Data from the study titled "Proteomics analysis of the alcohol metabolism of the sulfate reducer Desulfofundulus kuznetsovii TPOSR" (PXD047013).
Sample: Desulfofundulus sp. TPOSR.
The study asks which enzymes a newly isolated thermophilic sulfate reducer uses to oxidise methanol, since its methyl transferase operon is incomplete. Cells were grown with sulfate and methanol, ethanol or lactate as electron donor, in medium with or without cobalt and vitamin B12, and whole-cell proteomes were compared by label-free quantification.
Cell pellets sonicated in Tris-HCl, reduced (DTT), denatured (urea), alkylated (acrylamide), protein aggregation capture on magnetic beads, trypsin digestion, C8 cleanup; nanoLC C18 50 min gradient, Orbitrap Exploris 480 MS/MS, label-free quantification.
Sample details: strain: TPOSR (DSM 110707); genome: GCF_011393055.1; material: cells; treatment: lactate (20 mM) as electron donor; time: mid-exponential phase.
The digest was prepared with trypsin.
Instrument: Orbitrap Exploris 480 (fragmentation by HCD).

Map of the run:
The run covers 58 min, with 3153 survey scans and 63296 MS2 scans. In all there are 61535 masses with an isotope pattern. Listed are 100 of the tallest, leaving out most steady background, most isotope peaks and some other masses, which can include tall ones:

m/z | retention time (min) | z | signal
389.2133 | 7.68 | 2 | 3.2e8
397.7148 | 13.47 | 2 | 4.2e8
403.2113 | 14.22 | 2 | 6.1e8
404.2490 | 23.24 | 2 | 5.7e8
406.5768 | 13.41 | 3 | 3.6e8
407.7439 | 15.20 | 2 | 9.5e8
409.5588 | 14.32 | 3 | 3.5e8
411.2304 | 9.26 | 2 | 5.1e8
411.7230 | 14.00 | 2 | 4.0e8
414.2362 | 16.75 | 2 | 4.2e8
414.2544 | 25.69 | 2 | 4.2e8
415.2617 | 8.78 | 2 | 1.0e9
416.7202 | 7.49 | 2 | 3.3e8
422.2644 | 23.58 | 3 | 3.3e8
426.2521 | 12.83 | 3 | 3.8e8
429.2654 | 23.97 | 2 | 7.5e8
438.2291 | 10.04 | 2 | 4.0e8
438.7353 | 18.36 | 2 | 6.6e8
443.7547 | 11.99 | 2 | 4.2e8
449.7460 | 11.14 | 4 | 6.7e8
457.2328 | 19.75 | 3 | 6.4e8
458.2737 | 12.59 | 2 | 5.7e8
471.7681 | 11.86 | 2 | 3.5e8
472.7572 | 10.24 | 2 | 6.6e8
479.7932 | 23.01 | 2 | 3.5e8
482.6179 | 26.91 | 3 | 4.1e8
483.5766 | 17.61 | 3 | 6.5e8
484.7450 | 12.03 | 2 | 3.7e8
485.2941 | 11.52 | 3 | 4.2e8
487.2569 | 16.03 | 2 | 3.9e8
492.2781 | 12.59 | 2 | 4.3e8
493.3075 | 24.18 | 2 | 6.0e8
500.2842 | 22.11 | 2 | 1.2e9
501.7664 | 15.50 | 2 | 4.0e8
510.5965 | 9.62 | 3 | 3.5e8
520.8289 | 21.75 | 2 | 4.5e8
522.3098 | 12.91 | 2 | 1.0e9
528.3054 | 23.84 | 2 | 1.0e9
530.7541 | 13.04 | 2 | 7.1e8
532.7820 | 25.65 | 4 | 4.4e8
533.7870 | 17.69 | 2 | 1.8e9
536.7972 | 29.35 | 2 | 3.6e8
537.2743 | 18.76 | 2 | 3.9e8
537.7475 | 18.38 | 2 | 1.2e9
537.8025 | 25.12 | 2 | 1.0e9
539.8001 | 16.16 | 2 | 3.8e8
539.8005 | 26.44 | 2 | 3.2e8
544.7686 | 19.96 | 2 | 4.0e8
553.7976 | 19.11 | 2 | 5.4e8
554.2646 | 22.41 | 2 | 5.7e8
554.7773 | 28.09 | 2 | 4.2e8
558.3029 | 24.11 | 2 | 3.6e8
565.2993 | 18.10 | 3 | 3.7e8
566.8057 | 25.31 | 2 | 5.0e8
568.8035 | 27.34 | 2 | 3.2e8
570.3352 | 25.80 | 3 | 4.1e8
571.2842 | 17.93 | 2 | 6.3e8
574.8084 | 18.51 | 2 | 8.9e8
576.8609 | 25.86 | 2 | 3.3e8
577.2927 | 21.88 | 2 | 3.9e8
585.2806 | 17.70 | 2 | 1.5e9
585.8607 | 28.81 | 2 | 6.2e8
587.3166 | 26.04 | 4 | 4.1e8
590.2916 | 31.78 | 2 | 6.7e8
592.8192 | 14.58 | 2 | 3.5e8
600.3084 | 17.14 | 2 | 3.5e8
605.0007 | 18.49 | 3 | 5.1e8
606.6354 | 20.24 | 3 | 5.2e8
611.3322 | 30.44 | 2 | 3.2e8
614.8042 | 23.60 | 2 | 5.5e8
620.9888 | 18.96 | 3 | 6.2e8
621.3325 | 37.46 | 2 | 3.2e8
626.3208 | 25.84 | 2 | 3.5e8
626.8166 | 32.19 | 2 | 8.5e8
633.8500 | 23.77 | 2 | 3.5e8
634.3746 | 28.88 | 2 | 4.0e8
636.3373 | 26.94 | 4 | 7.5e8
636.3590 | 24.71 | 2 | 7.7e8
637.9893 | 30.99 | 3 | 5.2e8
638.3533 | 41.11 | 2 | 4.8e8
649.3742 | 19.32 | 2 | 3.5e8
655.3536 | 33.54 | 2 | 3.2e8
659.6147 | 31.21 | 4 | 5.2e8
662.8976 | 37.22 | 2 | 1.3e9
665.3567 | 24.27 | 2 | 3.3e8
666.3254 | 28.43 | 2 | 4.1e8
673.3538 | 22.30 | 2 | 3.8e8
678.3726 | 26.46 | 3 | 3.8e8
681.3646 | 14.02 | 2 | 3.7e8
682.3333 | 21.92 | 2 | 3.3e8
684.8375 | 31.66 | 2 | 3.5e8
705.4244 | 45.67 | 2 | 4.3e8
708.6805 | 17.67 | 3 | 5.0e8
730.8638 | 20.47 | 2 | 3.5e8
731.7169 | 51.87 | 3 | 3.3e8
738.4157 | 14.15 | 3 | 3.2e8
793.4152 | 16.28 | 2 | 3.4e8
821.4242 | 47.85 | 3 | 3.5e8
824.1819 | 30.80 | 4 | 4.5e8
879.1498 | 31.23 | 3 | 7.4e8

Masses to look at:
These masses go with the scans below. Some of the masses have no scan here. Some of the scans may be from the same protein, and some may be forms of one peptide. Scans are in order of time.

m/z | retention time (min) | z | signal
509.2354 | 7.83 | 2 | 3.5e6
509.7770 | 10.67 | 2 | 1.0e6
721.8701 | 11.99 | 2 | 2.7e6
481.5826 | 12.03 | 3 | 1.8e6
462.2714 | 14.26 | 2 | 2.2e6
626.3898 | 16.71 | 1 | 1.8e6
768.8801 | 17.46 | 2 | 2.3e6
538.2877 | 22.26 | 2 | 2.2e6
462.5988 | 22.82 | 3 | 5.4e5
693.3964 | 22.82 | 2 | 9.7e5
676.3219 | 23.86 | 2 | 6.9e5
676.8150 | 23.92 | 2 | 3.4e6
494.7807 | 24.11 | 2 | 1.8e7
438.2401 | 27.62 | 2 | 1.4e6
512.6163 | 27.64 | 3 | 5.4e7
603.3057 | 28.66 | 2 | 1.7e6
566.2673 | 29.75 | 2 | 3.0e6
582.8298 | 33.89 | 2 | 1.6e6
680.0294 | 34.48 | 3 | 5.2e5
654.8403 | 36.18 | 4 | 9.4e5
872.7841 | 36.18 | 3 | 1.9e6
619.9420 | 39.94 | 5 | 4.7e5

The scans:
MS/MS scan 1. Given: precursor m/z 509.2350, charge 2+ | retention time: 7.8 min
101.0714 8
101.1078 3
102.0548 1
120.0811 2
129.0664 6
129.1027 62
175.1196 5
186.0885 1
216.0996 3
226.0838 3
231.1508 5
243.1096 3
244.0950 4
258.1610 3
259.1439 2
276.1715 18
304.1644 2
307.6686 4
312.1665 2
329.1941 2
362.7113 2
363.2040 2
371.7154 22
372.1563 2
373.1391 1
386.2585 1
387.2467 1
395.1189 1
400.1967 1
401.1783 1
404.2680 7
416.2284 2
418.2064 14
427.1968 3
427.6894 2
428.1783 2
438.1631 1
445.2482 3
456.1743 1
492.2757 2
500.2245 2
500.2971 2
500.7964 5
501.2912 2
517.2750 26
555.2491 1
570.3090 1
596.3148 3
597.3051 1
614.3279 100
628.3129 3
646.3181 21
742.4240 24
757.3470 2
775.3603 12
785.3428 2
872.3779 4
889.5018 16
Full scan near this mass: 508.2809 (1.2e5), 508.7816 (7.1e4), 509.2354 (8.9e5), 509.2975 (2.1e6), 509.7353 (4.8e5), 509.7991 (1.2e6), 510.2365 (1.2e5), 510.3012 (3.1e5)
Sequences that fit: {"GANEEVNER": 0.99}
Ions assigned: 101.0714 [a2]; 102.0548 [immonium E]; 129.0664 [b2]; 175.1196 [y1]; 226.0838 [b3-NH3]; 243.1096 [b3]; 259.1439 [y4²⁺]; 304.1644 [y2]; 372.1563 [b4]; 373.1391 [int NEE]; 400.1967 [y3-H2O]; 401.1783 [y3-NH3]; 418.2064 [y3]; 517.2750 [y4]; 628.3129 [y5-H2O]; 646.3181 [y5]; 757.3470 [y6-H2O]; 775.3603 [y6]; 872.3779 [y7-NH3]
Probable second peptide in the scan: KFKPTSPGR, 2+, precursor 509.30. Ions: 276.1715 [b2]; 329.1941 [y3]; 404.2680 [b3]; 416.2284 [y4]; 614.3279 [y6]; 742.4240 [y7]

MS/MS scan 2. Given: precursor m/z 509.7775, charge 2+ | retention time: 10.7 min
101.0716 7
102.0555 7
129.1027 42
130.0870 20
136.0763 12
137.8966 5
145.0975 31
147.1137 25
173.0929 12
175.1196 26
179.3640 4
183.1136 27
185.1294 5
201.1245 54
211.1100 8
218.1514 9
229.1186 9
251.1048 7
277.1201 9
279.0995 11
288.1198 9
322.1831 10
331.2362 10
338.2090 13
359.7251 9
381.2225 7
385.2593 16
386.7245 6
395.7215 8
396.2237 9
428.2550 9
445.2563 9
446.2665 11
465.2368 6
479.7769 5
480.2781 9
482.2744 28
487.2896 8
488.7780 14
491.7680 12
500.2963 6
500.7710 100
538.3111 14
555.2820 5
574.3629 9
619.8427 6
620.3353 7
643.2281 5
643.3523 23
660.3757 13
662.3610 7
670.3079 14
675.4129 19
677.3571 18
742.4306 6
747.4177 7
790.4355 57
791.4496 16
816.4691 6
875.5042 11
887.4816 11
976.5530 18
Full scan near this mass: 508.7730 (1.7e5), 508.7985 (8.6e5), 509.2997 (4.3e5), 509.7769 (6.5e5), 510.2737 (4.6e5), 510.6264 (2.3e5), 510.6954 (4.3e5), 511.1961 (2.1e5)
Sequences that fit: {"EVDTKDLAK": 0.99}
Ions assigned: 102.0555 [a1]; 129.1027 [y1-H2O]; 130.0870 [y1-NH3]; 147.1137 [y1]; 185.1294 [int LA]; 201.1245 [a2]; 211.1100 [b2-H2O]; 218.1514 [y2]; 229.1186 [b2]; 331.2362 [y3]; 338.2090 [y6²⁺]; 395.7215 [y7²⁺]; 428.2550 [y4-H2O]; 445.2563 [y8²⁺]; 446.2665 [y4]; 500.7710 [precursor-H2O²⁺]; 555.2820 [b5-H2O]; 574.3629 [y5]; 670.3079 [b6-H2O]; 675.4129 [y6]; 790.4355 [y7]

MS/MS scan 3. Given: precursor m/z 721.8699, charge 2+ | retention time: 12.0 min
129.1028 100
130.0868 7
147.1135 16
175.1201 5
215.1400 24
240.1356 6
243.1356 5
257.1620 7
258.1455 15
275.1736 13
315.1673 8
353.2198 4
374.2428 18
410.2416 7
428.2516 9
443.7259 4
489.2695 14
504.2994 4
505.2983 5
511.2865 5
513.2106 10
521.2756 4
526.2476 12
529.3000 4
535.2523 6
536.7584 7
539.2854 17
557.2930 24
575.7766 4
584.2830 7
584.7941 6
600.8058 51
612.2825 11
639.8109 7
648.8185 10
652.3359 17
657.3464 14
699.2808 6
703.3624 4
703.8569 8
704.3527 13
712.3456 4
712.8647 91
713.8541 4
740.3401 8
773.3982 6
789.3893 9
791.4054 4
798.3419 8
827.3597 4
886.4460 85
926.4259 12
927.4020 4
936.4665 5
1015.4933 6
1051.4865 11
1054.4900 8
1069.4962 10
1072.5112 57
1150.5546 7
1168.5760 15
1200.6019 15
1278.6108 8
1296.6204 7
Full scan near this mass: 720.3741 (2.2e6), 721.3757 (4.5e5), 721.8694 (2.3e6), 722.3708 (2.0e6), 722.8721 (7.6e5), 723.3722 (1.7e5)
Sequences that fit: {"ELKGEPHYDVQK": 0.99}
Ions assigned: 129.1028 [y1-H2O]; 130.0868 [y1-NH3]; 147.1135 [y1]; 215.1400 [a2]; 243.1356 [b2]; 257.1620 [y2-H2O]; 258.1455 [y2-NH3]; 275.1736 [y2]; 315.1673 [int KGE]; 353.2198 [b3-H2O]; 374.2428 [y3]; 410.2416 [b4-H2O]; 428.2516 [b4]; 443.7259 [y7²⁺]; 489.2695 [y4]; 513.2106 [int PHYD]; 526.2476 [b9-H2O²⁺]; 529.3000 [a5]; 535.2523 [b9²⁺]; 536.7584 [y9²⁺]; 539.2854 [b5-H2O]; 557.2930 [b5]; 575.7766 [b10-H2O²⁺]; 584.7941 [b10²⁺]; 600.8058 [y10²⁺]; 612.2825 [int PHYDV]; 639.8109 [b11-H2O²⁺]; 648.8185 [b11²⁺]; 652.3359 [y5]; 657.3464 [y11²⁺]; 712.8647 [precursor-H2O²⁺]; 740.3401 [int PHYDVQ]; 773.3982 [b7-H2O]; 789.3893 [y6]; 791.4054 [b7]; 886.4460 [y7]; 936.4665 [b8-H2O]; 1015.4933 [y8]; 1051.4865 [b9-H2O]; 1054.4900 [y9-H2O]; 1069.4962 [b9]; 1072.5112 [y9]; 1150.5546 [b10-H2O]; 1168.5760 [b10]; 1200.6019 [y10]; 1278.6108 [b11-H2O]; 1296.6204 [b11]

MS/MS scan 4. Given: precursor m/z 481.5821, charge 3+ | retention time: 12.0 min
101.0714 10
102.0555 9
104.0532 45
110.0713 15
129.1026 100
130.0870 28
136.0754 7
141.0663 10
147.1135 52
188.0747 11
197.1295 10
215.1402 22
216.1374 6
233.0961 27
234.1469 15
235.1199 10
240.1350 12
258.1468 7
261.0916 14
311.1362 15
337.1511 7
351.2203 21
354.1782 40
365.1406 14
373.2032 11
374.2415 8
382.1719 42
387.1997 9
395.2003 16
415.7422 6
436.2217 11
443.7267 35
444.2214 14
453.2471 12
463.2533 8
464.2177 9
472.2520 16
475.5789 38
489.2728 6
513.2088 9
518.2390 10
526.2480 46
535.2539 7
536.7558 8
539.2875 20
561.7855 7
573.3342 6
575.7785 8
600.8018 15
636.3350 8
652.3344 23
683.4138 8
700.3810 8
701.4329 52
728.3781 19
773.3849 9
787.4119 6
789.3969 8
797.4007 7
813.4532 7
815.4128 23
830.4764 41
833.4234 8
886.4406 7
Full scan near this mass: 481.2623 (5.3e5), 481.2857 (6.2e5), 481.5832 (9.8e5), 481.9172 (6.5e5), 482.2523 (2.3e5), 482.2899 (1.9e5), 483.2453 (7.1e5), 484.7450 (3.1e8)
The same neutral mass as scan 3, at another charge and at about the same time. Shared peaks include that scan's y3, y4, y5, y6, y7, y7²⁺, y9²⁺ and y10²⁺.
Sequences that fit: {"ELKGEPHYDVQK": 0.99}
Ions assigned: 101.0714 [immonium Q]; 102.0555 [a1]; 110.0713 [immonium H]; 129.1026 [y1-H2O]; 130.0870 [y1-NH3]; 136.0754 [immonium Y]; 147.1135 [y1]; 215.1402 [a2]; 258.1468 [y2-NH3]; 374.2415 [y3]; 387.1997 [b7-H2O²⁺]; 395.2003 [y6²⁺]; 443.7267 [y7²⁺]; 475.5789 [precursor-H2O³⁺]; 489.2728 [y4]; 513.2088 [int PHYD]; 526.2480 [b9-H2O²⁺]; 535.2539 [b9²⁺]; 536.7558 [y9²⁺]; 539.2875 [b5-H2O]; 575.7785 [b10-H2O²⁺]; 600.8018 [y10²⁺]; 636.3350 [b6-H2O]; 652.3344 [y5]; 789.3969 [y6]; 886.4406 [y7]

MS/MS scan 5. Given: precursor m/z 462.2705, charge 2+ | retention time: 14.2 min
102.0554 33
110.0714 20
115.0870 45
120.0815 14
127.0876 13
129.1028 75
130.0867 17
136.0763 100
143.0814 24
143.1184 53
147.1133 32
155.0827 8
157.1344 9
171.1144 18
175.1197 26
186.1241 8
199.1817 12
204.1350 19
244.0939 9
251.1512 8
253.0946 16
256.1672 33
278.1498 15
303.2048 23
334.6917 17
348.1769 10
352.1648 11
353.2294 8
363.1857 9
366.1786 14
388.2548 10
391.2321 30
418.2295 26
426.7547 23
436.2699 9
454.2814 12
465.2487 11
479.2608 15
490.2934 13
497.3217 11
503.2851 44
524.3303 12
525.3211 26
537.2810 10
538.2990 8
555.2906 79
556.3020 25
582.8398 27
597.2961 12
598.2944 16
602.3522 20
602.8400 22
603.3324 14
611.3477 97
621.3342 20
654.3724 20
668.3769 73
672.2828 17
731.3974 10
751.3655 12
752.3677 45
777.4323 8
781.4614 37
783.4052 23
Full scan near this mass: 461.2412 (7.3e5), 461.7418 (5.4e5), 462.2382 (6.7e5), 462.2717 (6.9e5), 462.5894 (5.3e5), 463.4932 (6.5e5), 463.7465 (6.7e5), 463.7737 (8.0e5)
Sequences that fit: {"AALLHDVGK": 0.99}
Ions assigned: 110.0714 [immonium H]; 115.0870 [a2]; 129.1028 [y1-H2O]; 130.0867 [y1-NH3]; 143.0814 [b2]; 147.1133 [y1]; 186.1241 [y2-H2O]; 204.1350 [y2]; 256.1672 [b3]; 278.1498 [y5²⁺]; 303.2048 [y3]; 334.6917 [y6²⁺]; 352.1648 [int HDV]; 366.1786 [int LHD]; 391.2321 [y7²⁺]; 418.2295 [y4]; 426.7547 [y8²⁺]; 465.2487 [int LHDV]; 479.2608 [int LLHD]; 537.2810 [y5-H2O]; 555.2906 [y5]; 603.3324 [b6-H2O]; 621.3342 [b6]; 668.3769 [y6]; 777.4323 [b8]; 781.4614 [y7]

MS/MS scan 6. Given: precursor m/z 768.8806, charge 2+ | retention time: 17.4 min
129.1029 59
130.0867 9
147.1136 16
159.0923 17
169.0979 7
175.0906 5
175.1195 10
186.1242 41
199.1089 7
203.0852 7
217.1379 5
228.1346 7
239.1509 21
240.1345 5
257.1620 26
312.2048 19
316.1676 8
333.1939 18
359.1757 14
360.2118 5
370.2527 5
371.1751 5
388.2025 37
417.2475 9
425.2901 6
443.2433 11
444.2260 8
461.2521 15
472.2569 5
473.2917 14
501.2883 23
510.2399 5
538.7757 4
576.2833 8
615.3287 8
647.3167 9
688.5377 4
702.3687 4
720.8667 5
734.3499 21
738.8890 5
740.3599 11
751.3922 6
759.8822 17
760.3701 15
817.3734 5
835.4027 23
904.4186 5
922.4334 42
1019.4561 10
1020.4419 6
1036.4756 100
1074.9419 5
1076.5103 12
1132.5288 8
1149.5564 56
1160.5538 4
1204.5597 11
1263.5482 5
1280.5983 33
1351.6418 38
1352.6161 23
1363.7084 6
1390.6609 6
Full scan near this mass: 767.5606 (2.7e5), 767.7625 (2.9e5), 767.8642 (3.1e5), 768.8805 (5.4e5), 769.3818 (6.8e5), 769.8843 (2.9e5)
Sequences that fit: {"GKAMINSTSADQWK": 0.99}
Ions assigned: 129.1029 [y1-H2O]; 130.0867 [y1-NH3]; 147.1136 [y1]; 159.0923 [immonium W]; 169.0979 [b2-NH3]; 175.0906 [int AM-CO]; 186.1242 [b2]; 203.0852 [int AM]; 228.1346 [int IN]; 239.1509 [b3-H2O]; 240.1345 [b3-NH3]; 257.1620 [b3]; 316.1676 [y2-NH3]; 333.1939 [y2]; 359.1757 [int MIN]; 371.1751 [b4-NH3]; 388.2025 [b4]; 443.2433 [y3-H2O]; 444.2260 [y3-NH3]; 461.2521 [y3]; 473.2917 [a5]; 501.2883 [b5]; 576.2833 [y4]; 615.3287 [b6]; 647.3167 [y5]; 702.3687 [b7]; 734.3499 [y6]; 740.3599 [y13²⁺]; 759.8822 [precursor-H2O²⁺]; 760.3701 [precursor-NH3²⁺]; 835.4027 [y7]; 904.4186 [y8-H2O]; 922.4334 [y8]; 1019.4561 [y9-NH3]; 1036.4756 [y9]; 1076.5103 [b11]; 1132.5288 [y10-NH3]; 1149.5564 [y10]; 1204.5597 [b12]; 1280.5983 [y11]; 1351.6418 [y12]; 1390.6609 [b13]

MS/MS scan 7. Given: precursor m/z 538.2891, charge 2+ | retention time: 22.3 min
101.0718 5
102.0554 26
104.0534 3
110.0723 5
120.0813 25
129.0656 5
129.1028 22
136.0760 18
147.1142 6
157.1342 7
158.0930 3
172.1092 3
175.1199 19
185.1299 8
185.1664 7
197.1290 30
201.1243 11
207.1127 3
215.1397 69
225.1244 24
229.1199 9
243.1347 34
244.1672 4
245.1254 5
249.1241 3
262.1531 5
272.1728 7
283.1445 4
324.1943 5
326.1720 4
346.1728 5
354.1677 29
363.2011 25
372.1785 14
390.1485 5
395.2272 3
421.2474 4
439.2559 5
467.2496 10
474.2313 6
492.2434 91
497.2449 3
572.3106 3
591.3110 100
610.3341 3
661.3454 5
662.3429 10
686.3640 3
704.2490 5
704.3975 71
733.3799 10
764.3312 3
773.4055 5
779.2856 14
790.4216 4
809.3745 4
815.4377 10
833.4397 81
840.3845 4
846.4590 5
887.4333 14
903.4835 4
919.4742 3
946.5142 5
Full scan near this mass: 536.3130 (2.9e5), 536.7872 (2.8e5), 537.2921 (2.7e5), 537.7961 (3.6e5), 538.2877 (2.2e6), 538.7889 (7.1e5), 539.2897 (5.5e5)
Sequences that fit: {"ELELVETSR": 0.99}
Ions assigned: 102.0554 [a1]; 158.0930 [y1-NH3]; 175.1199 [y1]; 201.1243 [int VE-CO]; 215.1397 [a2]; 225.1244 [b2-H2O]; 229.1199 [int VE]; 243.1347 [b2]; 245.1254 [y2-NH3]; 262.1531 [y2]; 346.1728 [y3-NH3]; 354.1677 [b3-H2O]; 363.2011 [y3]; 372.1785 [b3]; 467.2496 [b4-H2O]; 474.2313 [y4-H2O]; 492.2434 [y4]; 591.3110 [y5]; 704.3975 [y6]; 833.4397 [y7]

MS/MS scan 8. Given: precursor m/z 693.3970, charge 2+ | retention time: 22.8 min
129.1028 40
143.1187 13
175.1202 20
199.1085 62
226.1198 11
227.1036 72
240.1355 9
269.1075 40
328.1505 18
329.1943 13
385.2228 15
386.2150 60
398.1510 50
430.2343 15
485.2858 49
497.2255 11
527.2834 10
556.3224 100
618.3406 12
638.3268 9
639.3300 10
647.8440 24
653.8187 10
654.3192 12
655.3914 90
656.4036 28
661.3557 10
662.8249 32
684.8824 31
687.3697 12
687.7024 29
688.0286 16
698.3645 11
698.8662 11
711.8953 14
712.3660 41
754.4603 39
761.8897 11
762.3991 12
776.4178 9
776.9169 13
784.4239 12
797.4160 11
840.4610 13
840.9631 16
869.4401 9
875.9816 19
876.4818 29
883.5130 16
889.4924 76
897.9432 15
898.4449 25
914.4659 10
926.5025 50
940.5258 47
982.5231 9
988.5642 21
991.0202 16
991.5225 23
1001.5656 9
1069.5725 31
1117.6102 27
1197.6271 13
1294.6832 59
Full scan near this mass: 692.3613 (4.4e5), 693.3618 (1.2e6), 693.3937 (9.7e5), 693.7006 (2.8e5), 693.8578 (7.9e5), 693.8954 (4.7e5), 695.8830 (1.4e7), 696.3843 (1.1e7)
Sequences that fit: {"RLDETGEIIIAR": 0.90}
Ions assigned: 175.1202 [y1]; 328.1505 [b6-NH3²⁺]; 385.2228 [b3]; 497.2255 [b4-NH3]; 654.3192 [b6-H2O]; 684.8824 [precursor-NH3²⁺]; 754.4603 [y7-NH3]; 914.4659 [b8]; 1001.5656 [y9]

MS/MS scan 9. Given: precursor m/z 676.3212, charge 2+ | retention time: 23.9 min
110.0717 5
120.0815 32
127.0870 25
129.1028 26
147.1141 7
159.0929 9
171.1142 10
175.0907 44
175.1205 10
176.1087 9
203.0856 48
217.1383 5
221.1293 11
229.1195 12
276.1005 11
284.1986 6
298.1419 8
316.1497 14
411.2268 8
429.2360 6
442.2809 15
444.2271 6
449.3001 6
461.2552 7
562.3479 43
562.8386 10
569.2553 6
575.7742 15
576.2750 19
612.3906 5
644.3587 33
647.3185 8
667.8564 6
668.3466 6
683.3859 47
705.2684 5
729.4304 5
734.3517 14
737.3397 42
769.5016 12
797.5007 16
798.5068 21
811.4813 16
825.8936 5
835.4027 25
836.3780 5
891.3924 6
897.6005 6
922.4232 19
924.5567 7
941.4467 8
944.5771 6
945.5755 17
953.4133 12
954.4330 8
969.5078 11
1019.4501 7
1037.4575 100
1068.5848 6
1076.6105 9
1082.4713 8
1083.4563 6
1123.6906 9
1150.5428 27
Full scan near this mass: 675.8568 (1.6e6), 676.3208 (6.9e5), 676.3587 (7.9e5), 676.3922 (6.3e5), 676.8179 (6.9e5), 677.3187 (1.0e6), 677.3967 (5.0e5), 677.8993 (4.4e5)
Compared with scan 6, the neutral mass is about 185.12 Da lighter. Shared peaks include that scan's y1, y3, y4, y5, y6, y7 and y8. Moved by the same mass: that scan's b4 to 203.0856 (b2 here), b11 to 891.3924 (b9 here), b12 to 1019.4501 (b10 here).
Sequences that fit: {"AMINSTSADQWK": 0.99}
Ions assigned: 129.1028 [y1-H2O]; 147.1141 [y1]; 159.0929 [immonium W]; 175.0907 [a2]; 203.0856 [b2]; 444.2271 [y3-NH3]; 461.2552 [y3]; 576.2750 [y4]; 647.3185 [y5]; 734.3517 [y6]; 835.4027 [y7]; 891.3924 [b9]; 922.4232 [y8]; 1019.4501 [b10]
Probable second peptide in the scan: LDSLIKPPGSLGR, 2+, precursor 676.90. Ions: 175.1205 [y1]; 229.1195 [b2]; 316.1497 [b3]; 429.2360 [b4]; 683.3859 [y7]; 811.4813 [y8]

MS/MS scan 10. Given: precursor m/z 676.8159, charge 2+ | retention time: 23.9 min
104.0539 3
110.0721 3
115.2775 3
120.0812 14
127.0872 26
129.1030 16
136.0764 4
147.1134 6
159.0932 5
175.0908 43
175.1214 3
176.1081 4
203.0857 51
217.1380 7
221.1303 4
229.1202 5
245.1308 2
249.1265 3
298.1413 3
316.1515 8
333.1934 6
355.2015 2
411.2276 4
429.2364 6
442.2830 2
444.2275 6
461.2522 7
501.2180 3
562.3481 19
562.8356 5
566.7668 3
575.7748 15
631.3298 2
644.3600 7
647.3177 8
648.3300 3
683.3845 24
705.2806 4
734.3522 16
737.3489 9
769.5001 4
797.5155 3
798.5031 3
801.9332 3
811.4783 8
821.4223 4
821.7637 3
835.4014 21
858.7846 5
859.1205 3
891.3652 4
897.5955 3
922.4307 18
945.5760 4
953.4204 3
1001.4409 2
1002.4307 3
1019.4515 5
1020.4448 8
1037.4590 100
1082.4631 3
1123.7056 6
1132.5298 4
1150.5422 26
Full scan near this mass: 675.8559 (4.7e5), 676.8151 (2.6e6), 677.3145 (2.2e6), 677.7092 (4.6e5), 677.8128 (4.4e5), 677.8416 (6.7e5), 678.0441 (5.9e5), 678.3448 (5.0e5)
Compared with scan 9, the neutral mass is about 0.99 Da heavier. Shared peaks include scan 9's b2, y1, y3, y5, y6, y7 and y8.
Sequences that fit: {"AMIN[Deamidated]STSADQWK": 0.99}
Ions assigned: 104.0539 [immonium M]; 129.1030 [y1-H2O]; 147.1134 [y1]; 159.0932 [immonium W]; 175.0908 [a2]; 203.0857 [b2]; 217.1380 [int MI-CO]; 229.1202 [int IN[Deamidated]]; 245.1308 [int MI]; 298.1413 [int IN[Deamidated]S-H2O]; 316.1515 [int IN[Deamidated]S]; 333.1934 [y2]; 444.2275 [y3-NH3]; 461.2522 [y3]; 566.7668 [y10-H2O²⁺]; 575.7748 [y10²⁺]; 647.3177 [y5]; 734.3522 [y6]; 835.4014 [y7]; 922.4307 [y8]; 1002.4307 [b10-H2O]; 1019.4515 [y9-H2O]; 1037.4590 [y9]; 1132.5298 [y10-H2O]; 1150.5422 [y10]

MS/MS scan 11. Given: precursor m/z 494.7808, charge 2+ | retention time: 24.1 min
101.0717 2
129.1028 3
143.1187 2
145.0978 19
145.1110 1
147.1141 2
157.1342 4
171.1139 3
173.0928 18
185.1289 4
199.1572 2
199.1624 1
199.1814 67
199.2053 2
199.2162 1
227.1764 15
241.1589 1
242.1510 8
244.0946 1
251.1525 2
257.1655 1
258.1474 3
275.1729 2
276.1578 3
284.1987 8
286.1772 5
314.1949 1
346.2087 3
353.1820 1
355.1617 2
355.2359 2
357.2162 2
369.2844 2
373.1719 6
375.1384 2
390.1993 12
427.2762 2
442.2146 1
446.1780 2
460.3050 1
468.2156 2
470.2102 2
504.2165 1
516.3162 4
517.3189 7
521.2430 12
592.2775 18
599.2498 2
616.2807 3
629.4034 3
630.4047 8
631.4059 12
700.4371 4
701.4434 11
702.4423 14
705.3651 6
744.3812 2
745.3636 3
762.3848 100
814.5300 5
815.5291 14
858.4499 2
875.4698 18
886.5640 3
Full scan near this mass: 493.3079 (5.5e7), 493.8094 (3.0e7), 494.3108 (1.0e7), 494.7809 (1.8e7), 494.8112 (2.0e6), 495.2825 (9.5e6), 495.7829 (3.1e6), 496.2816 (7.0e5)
Sequences that fit: {"IIGLAMNEK": 0.99}
Ions assigned: 129.1028 [y1-H2O]; 143.1187 [int IG-CO]; 147.1141 [y1]; 157.1342 [int LA-CO]; 171.1139 [int IG]; 185.1289 [int LA]; 199.1814 [a2]; 227.1764 [b2]; 242.1510 [int GLA]; 244.0946 [int NE]; 258.1474 [y2-H2O]; 276.1578 [y2]; 284.1987 [b3]; 353.1820 [y6²⁺]; 355.2359 [int IGLA]; 373.1719 [y3-NH3]; 390.1993 [y3]; 504.2165 [y4-NH3]; 521.2430 [y4]; 592.2775 [y5]; 705.3651 [y6]; 744.3812 [y7-H2O]; 745.3636 [y7-NH3]; 762.3848 [y7]; 858.4499 [y8-NH3]; 875.4698 [y8]

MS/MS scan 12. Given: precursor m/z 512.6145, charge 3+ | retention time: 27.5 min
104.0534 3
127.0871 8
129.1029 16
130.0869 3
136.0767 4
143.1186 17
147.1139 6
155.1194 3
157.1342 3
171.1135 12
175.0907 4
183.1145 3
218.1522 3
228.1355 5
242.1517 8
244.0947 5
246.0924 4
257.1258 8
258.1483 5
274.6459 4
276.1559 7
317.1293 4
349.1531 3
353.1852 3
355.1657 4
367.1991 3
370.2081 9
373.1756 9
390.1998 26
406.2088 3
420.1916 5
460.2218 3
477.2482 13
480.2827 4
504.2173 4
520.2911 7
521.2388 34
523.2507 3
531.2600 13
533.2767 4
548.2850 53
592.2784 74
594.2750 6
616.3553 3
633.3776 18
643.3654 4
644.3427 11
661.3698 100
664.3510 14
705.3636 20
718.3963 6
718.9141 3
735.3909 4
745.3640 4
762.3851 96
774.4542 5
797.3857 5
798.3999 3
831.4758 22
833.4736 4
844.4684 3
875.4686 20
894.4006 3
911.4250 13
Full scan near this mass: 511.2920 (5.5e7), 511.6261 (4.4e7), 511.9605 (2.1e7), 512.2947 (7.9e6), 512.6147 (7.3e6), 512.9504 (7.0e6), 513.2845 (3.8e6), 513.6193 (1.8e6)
Compared with scan 11, this peptide measures about 547.27 Da heavier. Recurring here: that scan's y2, y3, y4, y5, y6, y6²⁺, y7 and y8. Shifted by that mass: that scan's b2 to 774.4542 (b7 here), b3 to 831.4758 (b8 here).
Sequences that fit: {"KYNAAIIGLAMNEK": 0.99}
Ions assigned: 104.0534 [immonium M]; 129.1029 [y1-H2O]; 130.0869 [y1-NH3]; 136.0767 [immonium Y]; 143.1186 [int IG-CO]; 147.1139 [y1]; 171.1135 [int IG]; 242.1517 [int GLA]; 244.0947 [int NE]; 246.0924 [int MN]; 257.1258 [int NAA]; 258.1483 [y2-H2O]; 274.6459 [b5²⁺]; 276.1559 [y2]; 317.1293 [int AMN]; 349.1531 [int YNA]; 353.1852 [y6²⁺]; 370.2081 [int NAAI]; 373.1756 [y3-NH3]; 390.1998 [y3]; 406.2088 [b3]; 420.1916 [int YNAA]; 460.2218 [b4-NH3]; 477.2482 [b4]; 504.2173 [y4-NH3]; 520.2911 [a5]; 521.2388 [y4]; 531.2600 [b5-NH3]; 548.2850 [b5]; 592.2784 [y5]; 633.3776 [a6]; 643.3654 [b6-H2O]; 644.3427 [b6-NH3]; 661.3698 [b6]; 705.3636 [y6]; 745.3640 [y7-NH3]; 762.3851 [y7]; 774.4542 [b7]; 831.4758 [b8]; 875.4686 [y8]

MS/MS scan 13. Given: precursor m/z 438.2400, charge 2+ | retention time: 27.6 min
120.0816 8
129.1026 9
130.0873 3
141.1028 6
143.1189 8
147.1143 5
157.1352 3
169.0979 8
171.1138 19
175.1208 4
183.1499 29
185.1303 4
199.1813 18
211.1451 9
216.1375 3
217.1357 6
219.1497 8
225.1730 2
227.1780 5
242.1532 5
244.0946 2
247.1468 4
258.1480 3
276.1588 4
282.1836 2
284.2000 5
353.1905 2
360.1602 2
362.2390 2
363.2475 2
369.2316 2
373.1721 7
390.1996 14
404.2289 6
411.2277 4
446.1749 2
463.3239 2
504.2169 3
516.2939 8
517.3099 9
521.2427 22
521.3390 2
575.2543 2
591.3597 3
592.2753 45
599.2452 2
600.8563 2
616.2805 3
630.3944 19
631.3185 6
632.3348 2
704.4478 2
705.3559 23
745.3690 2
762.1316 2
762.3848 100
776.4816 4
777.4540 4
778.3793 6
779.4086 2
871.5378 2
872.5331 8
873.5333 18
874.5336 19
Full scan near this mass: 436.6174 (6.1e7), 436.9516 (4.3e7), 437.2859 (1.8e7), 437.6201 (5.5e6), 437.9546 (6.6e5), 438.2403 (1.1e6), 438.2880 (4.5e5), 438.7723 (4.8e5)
Compared with scan 11, the neutral mass is about 113.08 Da lighter. Recurring here: that scan's y1, y2, y3, y4, y5, y6, y6²⁺ and y7. Moved by the same mass: scan 11's b3 to 171.1138 (b2 here).
Sequences that fit: {"IGLAMNEK": 0.99}
Ions assigned: 129.1026 [y1-H2O]; 130.0873 [y1-NH3]; 143.1189 [a2]; 147.1143 [y1]; 157.1352 [int LA-CO]; 171.1138 [b2]; 185.1303 [int LA]; 242.1532 [int GLA]; 244.0946 [int NE]; 258.1480 [y2-H2O]; 276.1588 [y2]; 284.2000 [b3]; 353.1905 [y6²⁺]; 373.1721 [y3-NH3]; 390.1996 [y3]; 446.1749 [int AMNE]; 504.2169 [y4-NH3]; 521.2427 [y4]; 575.2543 [y5-NH3]; 592.2753 [y5]; 705.3559 [y6]; 745.3690 [y7-NH3]; 762.3848 [y7]

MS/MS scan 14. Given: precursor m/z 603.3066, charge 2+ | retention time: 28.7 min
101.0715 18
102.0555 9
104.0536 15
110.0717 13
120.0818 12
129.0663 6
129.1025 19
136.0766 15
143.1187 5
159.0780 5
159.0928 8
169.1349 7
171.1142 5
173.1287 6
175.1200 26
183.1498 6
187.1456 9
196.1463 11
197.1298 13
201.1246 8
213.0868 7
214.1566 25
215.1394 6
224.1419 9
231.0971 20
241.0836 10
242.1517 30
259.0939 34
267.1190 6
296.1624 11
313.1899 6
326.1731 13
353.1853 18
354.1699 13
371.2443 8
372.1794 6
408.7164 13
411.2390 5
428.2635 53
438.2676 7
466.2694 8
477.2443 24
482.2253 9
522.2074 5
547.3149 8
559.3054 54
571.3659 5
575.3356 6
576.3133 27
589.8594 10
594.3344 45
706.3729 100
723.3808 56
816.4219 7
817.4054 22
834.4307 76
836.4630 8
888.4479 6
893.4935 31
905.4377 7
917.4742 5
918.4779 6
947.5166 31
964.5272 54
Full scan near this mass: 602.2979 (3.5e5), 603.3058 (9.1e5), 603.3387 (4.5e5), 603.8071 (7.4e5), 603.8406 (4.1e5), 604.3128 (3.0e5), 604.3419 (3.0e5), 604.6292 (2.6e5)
Sequences that fit: {"EEIQFMGPVR": 0.99}
Ions assigned: 101.0715 [immonium Q]; 102.0555 [a1]; 104.0536 [immonium M]; 120.0818 [immonium F]; 169.1349 [int PV-CO]; 175.1200 [y1]; 197.1298 [int PV]; 214.1566 [int IQ-CO]; 231.0971 [a2]; 241.0836 [b2-H2O]; 242.1517 [int IQ]; 259.0939 [b2]; 354.1699 [b3-H2O]; 371.2443 [y3]; 372.1794 [b3]; 411.2390 [y4-NH3]; 428.2635 [y4]; 482.2253 [b4-H2O]; 559.3054 [y5]; 706.3729 [y6]; 817.4054 [y7-NH3]; 834.4307 [y7]; 947.5166 [y8]

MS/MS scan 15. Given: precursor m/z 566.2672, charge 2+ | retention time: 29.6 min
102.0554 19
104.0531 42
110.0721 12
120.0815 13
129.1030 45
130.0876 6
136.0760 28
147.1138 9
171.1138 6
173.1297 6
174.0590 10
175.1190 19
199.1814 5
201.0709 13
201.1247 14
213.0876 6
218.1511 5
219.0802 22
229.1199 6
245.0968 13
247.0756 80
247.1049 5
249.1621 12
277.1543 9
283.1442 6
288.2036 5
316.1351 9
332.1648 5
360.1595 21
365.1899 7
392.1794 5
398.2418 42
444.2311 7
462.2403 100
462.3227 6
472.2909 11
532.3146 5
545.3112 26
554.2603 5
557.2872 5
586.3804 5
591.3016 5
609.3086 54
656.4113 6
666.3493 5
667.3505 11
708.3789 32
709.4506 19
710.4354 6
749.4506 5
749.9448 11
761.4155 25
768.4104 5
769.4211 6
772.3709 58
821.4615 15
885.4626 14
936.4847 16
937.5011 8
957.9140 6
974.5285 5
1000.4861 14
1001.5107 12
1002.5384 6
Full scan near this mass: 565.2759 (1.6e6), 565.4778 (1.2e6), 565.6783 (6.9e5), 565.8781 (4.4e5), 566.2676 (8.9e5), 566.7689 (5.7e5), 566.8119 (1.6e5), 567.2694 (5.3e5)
Sequences that fit: {"MDIYFPM[Oxidation]AK": 0.99}
Ions assigned: 104.0531 [immonium M]; 120.0815 [immonium F]; 129.1030 [y1-H2O]; 130.0876 [y1-NH3]; 136.0760 [immonium Y]; 147.1138 [y1]; 201.1247 [y2-NH3]; 218.1511 [y2]; 219.0802 [a2]; 229.1199 [int DI]; 245.0968 [int PM[Oxidation]]; 247.0756 [b2]; 249.1621 [int IY-CO]; 277.1543 [int IY]; 316.1351 [int PM[Oxidation]A]; 332.1648 [a3]; 360.1595 [b3]; 365.1899 [y3]; 398.2418 [y4-CH4SO]; 444.2311 [y4-H2O]; 462.2403 [y4]; 545.3112 [y5-CH4SO]; 609.3086 [y5]; 708.3789 [y6-CH4SO]; 772.3709 [y6]; 821.4615 [y7-CH4SO]; 885.4626 [y7]; 936.4847 [y8-CH4SO]; 1000.4861 [y8]

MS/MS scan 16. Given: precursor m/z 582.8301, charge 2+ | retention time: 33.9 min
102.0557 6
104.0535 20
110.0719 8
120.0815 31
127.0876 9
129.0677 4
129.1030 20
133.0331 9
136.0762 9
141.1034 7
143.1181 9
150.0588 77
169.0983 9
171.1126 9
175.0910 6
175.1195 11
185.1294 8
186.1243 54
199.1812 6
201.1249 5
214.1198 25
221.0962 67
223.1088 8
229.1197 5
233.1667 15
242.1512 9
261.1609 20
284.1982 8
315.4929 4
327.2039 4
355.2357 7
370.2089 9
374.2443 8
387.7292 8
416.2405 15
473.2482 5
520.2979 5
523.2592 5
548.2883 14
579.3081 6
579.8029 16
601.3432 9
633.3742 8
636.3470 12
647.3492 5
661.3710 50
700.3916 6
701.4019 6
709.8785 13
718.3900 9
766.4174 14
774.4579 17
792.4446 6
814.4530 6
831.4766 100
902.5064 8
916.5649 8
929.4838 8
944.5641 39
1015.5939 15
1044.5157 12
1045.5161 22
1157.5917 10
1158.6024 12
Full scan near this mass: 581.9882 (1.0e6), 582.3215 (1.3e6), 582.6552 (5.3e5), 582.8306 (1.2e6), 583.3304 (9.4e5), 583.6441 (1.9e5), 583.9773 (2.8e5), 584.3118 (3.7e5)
Against scan 12, the neutral mass is about 371.18 Da lighter. Shared peaks include that scan's b5, b6, b7 and b8. Moved by the same mass: that scan's y4 to 150.0588 (y1 here), y5 to 221.0962 (y2 here).
Sequences that fit: {"KYNAAIIGLAM": 0.99}
Ions assigned: 104.0535 [immonium M]; 136.0762 [immonium Y]; 143.1181 [int IG-CO]; 150.0588 [y1]; 171.1126 [int IG]; 185.1294 [int AI]; 221.0962 [y2]; 242.1512 [int GLA]; 284.1982 [int IIG]; 355.2357 [int AIIG]; 370.2089 [int NAAI]; 387.7292 [b7²⁺]; 416.2405 [b8²⁺]; 548.2883 [b5]; 633.3742 [a6]; 661.3710 [b6]; 774.4579 [b7]; 814.4530 [b8-NH3]; 831.4766 [b8]; 916.5649 [a9]; 944.5641 [b9]; 1015.5939 [b10]

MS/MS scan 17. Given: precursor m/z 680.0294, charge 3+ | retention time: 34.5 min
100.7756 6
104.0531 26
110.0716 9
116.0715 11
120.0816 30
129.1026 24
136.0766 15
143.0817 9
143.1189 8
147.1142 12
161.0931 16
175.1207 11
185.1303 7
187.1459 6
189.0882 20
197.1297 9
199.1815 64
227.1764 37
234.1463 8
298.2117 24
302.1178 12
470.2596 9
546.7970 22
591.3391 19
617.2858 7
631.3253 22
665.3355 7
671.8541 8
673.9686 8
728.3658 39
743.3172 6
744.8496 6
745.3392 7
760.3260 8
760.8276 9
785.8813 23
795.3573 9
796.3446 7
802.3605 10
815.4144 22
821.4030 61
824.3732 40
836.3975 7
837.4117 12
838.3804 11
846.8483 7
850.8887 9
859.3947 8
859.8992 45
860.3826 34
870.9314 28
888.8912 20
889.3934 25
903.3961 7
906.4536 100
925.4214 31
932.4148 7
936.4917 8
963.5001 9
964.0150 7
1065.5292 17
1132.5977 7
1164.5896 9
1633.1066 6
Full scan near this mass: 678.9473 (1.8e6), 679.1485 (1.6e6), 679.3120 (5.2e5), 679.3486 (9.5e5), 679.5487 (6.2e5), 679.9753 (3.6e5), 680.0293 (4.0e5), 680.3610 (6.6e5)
Sequences that fit: {"IIAVADTFDAITTDRPYR": 0.90}
Ions assigned: 120.0816 [immonium F]; 136.0766 [immonium Y]; 175.1207 [y1]; 185.1303 [int IA]; 199.1815 [a2]; 227.1764 [b2]; 298.2117 [b3]; 546.7970 [y9²⁺]; 591.3391 [y4]; 728.3658 [y12²⁺]; 785.8813 [y13²⁺]; 821.4030 [y14²⁺]; 870.9314 [y15²⁺]; 906.4536 [y16²⁺]

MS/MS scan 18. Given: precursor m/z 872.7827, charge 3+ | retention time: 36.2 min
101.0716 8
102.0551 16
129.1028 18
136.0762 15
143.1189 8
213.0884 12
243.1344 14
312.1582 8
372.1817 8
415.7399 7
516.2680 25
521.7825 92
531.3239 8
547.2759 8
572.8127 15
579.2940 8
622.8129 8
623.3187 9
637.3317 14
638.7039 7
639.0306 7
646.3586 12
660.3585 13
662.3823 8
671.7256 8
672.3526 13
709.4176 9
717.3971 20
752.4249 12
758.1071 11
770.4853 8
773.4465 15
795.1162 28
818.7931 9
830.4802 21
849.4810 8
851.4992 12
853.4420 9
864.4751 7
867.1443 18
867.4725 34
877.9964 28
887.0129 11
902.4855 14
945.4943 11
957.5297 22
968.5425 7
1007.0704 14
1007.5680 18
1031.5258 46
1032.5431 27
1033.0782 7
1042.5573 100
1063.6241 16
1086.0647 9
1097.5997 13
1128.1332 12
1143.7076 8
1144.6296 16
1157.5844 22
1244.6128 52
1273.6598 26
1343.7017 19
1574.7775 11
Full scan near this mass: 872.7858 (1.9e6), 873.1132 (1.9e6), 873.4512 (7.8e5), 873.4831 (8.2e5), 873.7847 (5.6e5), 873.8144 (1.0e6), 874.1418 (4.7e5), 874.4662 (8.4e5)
Sequences that fit: {"STEKTILEELEVSDPDLADEVRK": 0.99}
Ions assigned: 102.0551 [immonium E]; 129.1028 [y1-H2O]; 213.0884 [int DP]; 243.1344 [int LE]; 415.7399 [y7²⁺]; 516.2680 [b9²⁺]; 521.7825 [y9²⁺]; 531.3239 [y4]; 547.2759 [b5]; 572.8127 [b10²⁺]; 579.2940 [y10²⁺]; 622.8129 [y11²⁺]; 623.3187 [y11²⁺+i]; 637.3317 [b11²⁺]; 646.3586 [y5]; 660.3585 [b6]; 672.3526 [y12²⁺]; 717.3971 [y6]; 773.4465 [b7]; 830.4802 [y7]; 902.4855 [b8]; 945.4943 [y8]; 1031.5258 [b9]; 1042.5573 [y9]; 1086.0647 [y19²⁺]; 1144.6296 [b10]; 1157.5844 [y10]; 1244.6128 [y11]; 1273.6598 [b11]; 1343.7017 [y12]; 1574.7775 [b14]

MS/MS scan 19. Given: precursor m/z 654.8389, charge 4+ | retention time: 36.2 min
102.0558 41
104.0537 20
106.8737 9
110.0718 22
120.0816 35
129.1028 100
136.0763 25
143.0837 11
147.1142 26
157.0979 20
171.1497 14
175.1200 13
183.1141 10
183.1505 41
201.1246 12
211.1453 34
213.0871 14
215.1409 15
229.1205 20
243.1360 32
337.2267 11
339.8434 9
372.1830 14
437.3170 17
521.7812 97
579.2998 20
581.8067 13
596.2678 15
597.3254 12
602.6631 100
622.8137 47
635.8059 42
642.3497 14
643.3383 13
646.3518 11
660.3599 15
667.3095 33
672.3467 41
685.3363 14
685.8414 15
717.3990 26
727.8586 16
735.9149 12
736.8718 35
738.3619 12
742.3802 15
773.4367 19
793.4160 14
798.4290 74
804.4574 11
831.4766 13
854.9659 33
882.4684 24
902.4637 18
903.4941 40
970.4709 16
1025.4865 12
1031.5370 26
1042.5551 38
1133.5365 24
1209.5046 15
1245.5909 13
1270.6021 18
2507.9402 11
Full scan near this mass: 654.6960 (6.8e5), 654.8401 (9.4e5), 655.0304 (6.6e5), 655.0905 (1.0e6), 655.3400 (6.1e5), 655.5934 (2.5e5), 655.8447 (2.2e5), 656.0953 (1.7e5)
The same neutral mass as scan 18, at another charge and at about the same time. Recurring here: scan 18's b9, y5, y6, y9, y9²⁺, y10²⁺, y11²⁺ and y12²⁺.
Sequences that fit: {"STEKTILEELEVSDPDLADEVRK": 0.99}
Ions assigned: 102.0558 [immonium E]; 129.1028 [y1-H2O]; 147.1142 [y1]; 521.7812 [y9²⁺]; 579.2998 [y10²⁺]; 622.8137 [y11²⁺]; 642.3497 [b6-H2O]; 643.3383 [b6-NH3]; 646.3518 [y5]; 660.3599 [b6]; 672.3467 [y12²⁺]; 717.3990 [y6]; 727.8586 [y13-H2O²⁺]; 736.8718 [y13²⁺]; 773.4367 [b7]; 793.4160 [y14²⁺]; 970.4709 [y17-NH3²⁺]; 1031.5370 [b9]; 1042.5551 [y9]

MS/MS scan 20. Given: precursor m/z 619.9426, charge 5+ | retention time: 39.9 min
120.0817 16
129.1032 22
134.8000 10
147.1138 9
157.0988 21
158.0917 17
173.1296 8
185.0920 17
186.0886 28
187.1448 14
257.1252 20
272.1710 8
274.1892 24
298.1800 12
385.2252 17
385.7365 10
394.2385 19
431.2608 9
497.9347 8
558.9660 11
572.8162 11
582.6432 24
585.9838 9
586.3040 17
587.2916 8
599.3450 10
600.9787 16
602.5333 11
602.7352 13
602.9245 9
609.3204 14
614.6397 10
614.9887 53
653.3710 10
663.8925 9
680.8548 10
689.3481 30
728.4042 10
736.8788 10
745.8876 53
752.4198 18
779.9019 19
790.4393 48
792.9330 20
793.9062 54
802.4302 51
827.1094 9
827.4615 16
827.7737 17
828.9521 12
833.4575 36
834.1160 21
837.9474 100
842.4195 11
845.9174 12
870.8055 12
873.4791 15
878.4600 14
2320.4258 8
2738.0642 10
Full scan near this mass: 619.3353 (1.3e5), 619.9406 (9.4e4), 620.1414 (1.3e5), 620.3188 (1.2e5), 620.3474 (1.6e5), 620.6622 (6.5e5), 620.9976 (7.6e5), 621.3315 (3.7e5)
Sequences that fit: none found

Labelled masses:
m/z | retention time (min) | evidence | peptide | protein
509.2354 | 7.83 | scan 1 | GANEEVNER | fliG
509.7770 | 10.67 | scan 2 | EVDTKDLAK | fliG
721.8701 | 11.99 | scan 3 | ELKGEPHYDVQK | Uncharacterized protein (A0A1M6FAE5)
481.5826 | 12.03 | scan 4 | ELKGEPHYDVQK | Uncharacterized protein (A0A1M6FAE5)
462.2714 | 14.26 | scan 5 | AALLHDVGK | HD domain-containing protein (A0A1M6AKL9)
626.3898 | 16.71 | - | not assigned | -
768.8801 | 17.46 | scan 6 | GKAMINSTSADQWK | Methyltetrahydrofolate--corrinoid methyltransferase (A0A6N7ISZ0)
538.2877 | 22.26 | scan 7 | ELELVETSR | Uncharacterized protein (A0A1M6FAE5)
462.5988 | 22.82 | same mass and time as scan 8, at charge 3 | RLDETGEIIIAR | fliG
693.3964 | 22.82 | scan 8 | RLDETGEIIIAR | fliG
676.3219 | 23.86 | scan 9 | AMINSTSADQWK | Methyltetrahydrofolate--corrinoid methyltransferase (A0A6N7ISZ0)
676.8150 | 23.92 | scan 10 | AMIN[Deamidated]STSADQWK | Methyltetrahydrofolate--corrinoid methyltransferase (A0A6N7ISZ0)
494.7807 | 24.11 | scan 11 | IIGLAMNEK | Methyltetrahydrofolate--corrinoid methyltransferase (A0A6N7ISZ0)
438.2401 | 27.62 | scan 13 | IGLAMNEK | Methyltetrahydrofolate--corrinoid methyltransferase (A0A6N7ISZ0)
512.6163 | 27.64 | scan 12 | KYNAAIIGLAMNEK | Methyltetrahydrofolate--corrinoid methyltransferase (A0A6N7ISZ0)
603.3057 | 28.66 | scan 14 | EEIQFMGPVR | a variant or close relative of fliG
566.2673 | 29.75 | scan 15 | MDIYFPM[Oxidation]AK | Methyltetrahydrofolate--corrinoid methyltransferase (A0A6N7ISZ0)
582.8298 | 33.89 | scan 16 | KYNAAIIGLAM | Methyltetrahydrofolate--corrinoid methyltransferase (A0A6N7ISZ0)
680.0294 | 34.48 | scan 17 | IIAVADTFDAITTDRPYR | HD domain-containing protein (A0A1M6AKL9)
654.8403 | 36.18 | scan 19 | STEKTILEELEVSDPDLADEVRK | fliG
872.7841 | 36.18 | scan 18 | STEKTILEELEVSDPDLADEVRK | fliG
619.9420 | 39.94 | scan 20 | not assigned | -

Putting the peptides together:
- Scans 1, 2, 8, 14, 18 and 19: 5 peptides of Flagellar motor switch protein FliG (fliG, A0A6N7INC1, Desulfofundulus thermobenzoicus) or of its close relatives.
- Scans 3, 4 and 7: 2 peptides of Uncharacterized protein (SAMN02745219_01418, A0A1M6FAE5, Desulfofundulus thermosubterraneus). These scans cover residues 318-338 of its 499 residues.
- Scans 5 and 17: 2 peptides of HD domain-containing protein (SAMN02745219_00181, A0A1M6AKL9, Desulfofundulus thermosubterraneus). These scans cover residues 223-231 and 307-324 of its 365 residues.
- Scans 6, 9, 10, 11, 12, 13, 15 and 16: 7 peptides of Methyltetrahydrofolate--corrinoid methyltransferase (GFC01_12460, A0A6N7ISZ0, Desulfofundulus thermobenzoicus). These scans cover residues 93-129 of its 264 residues.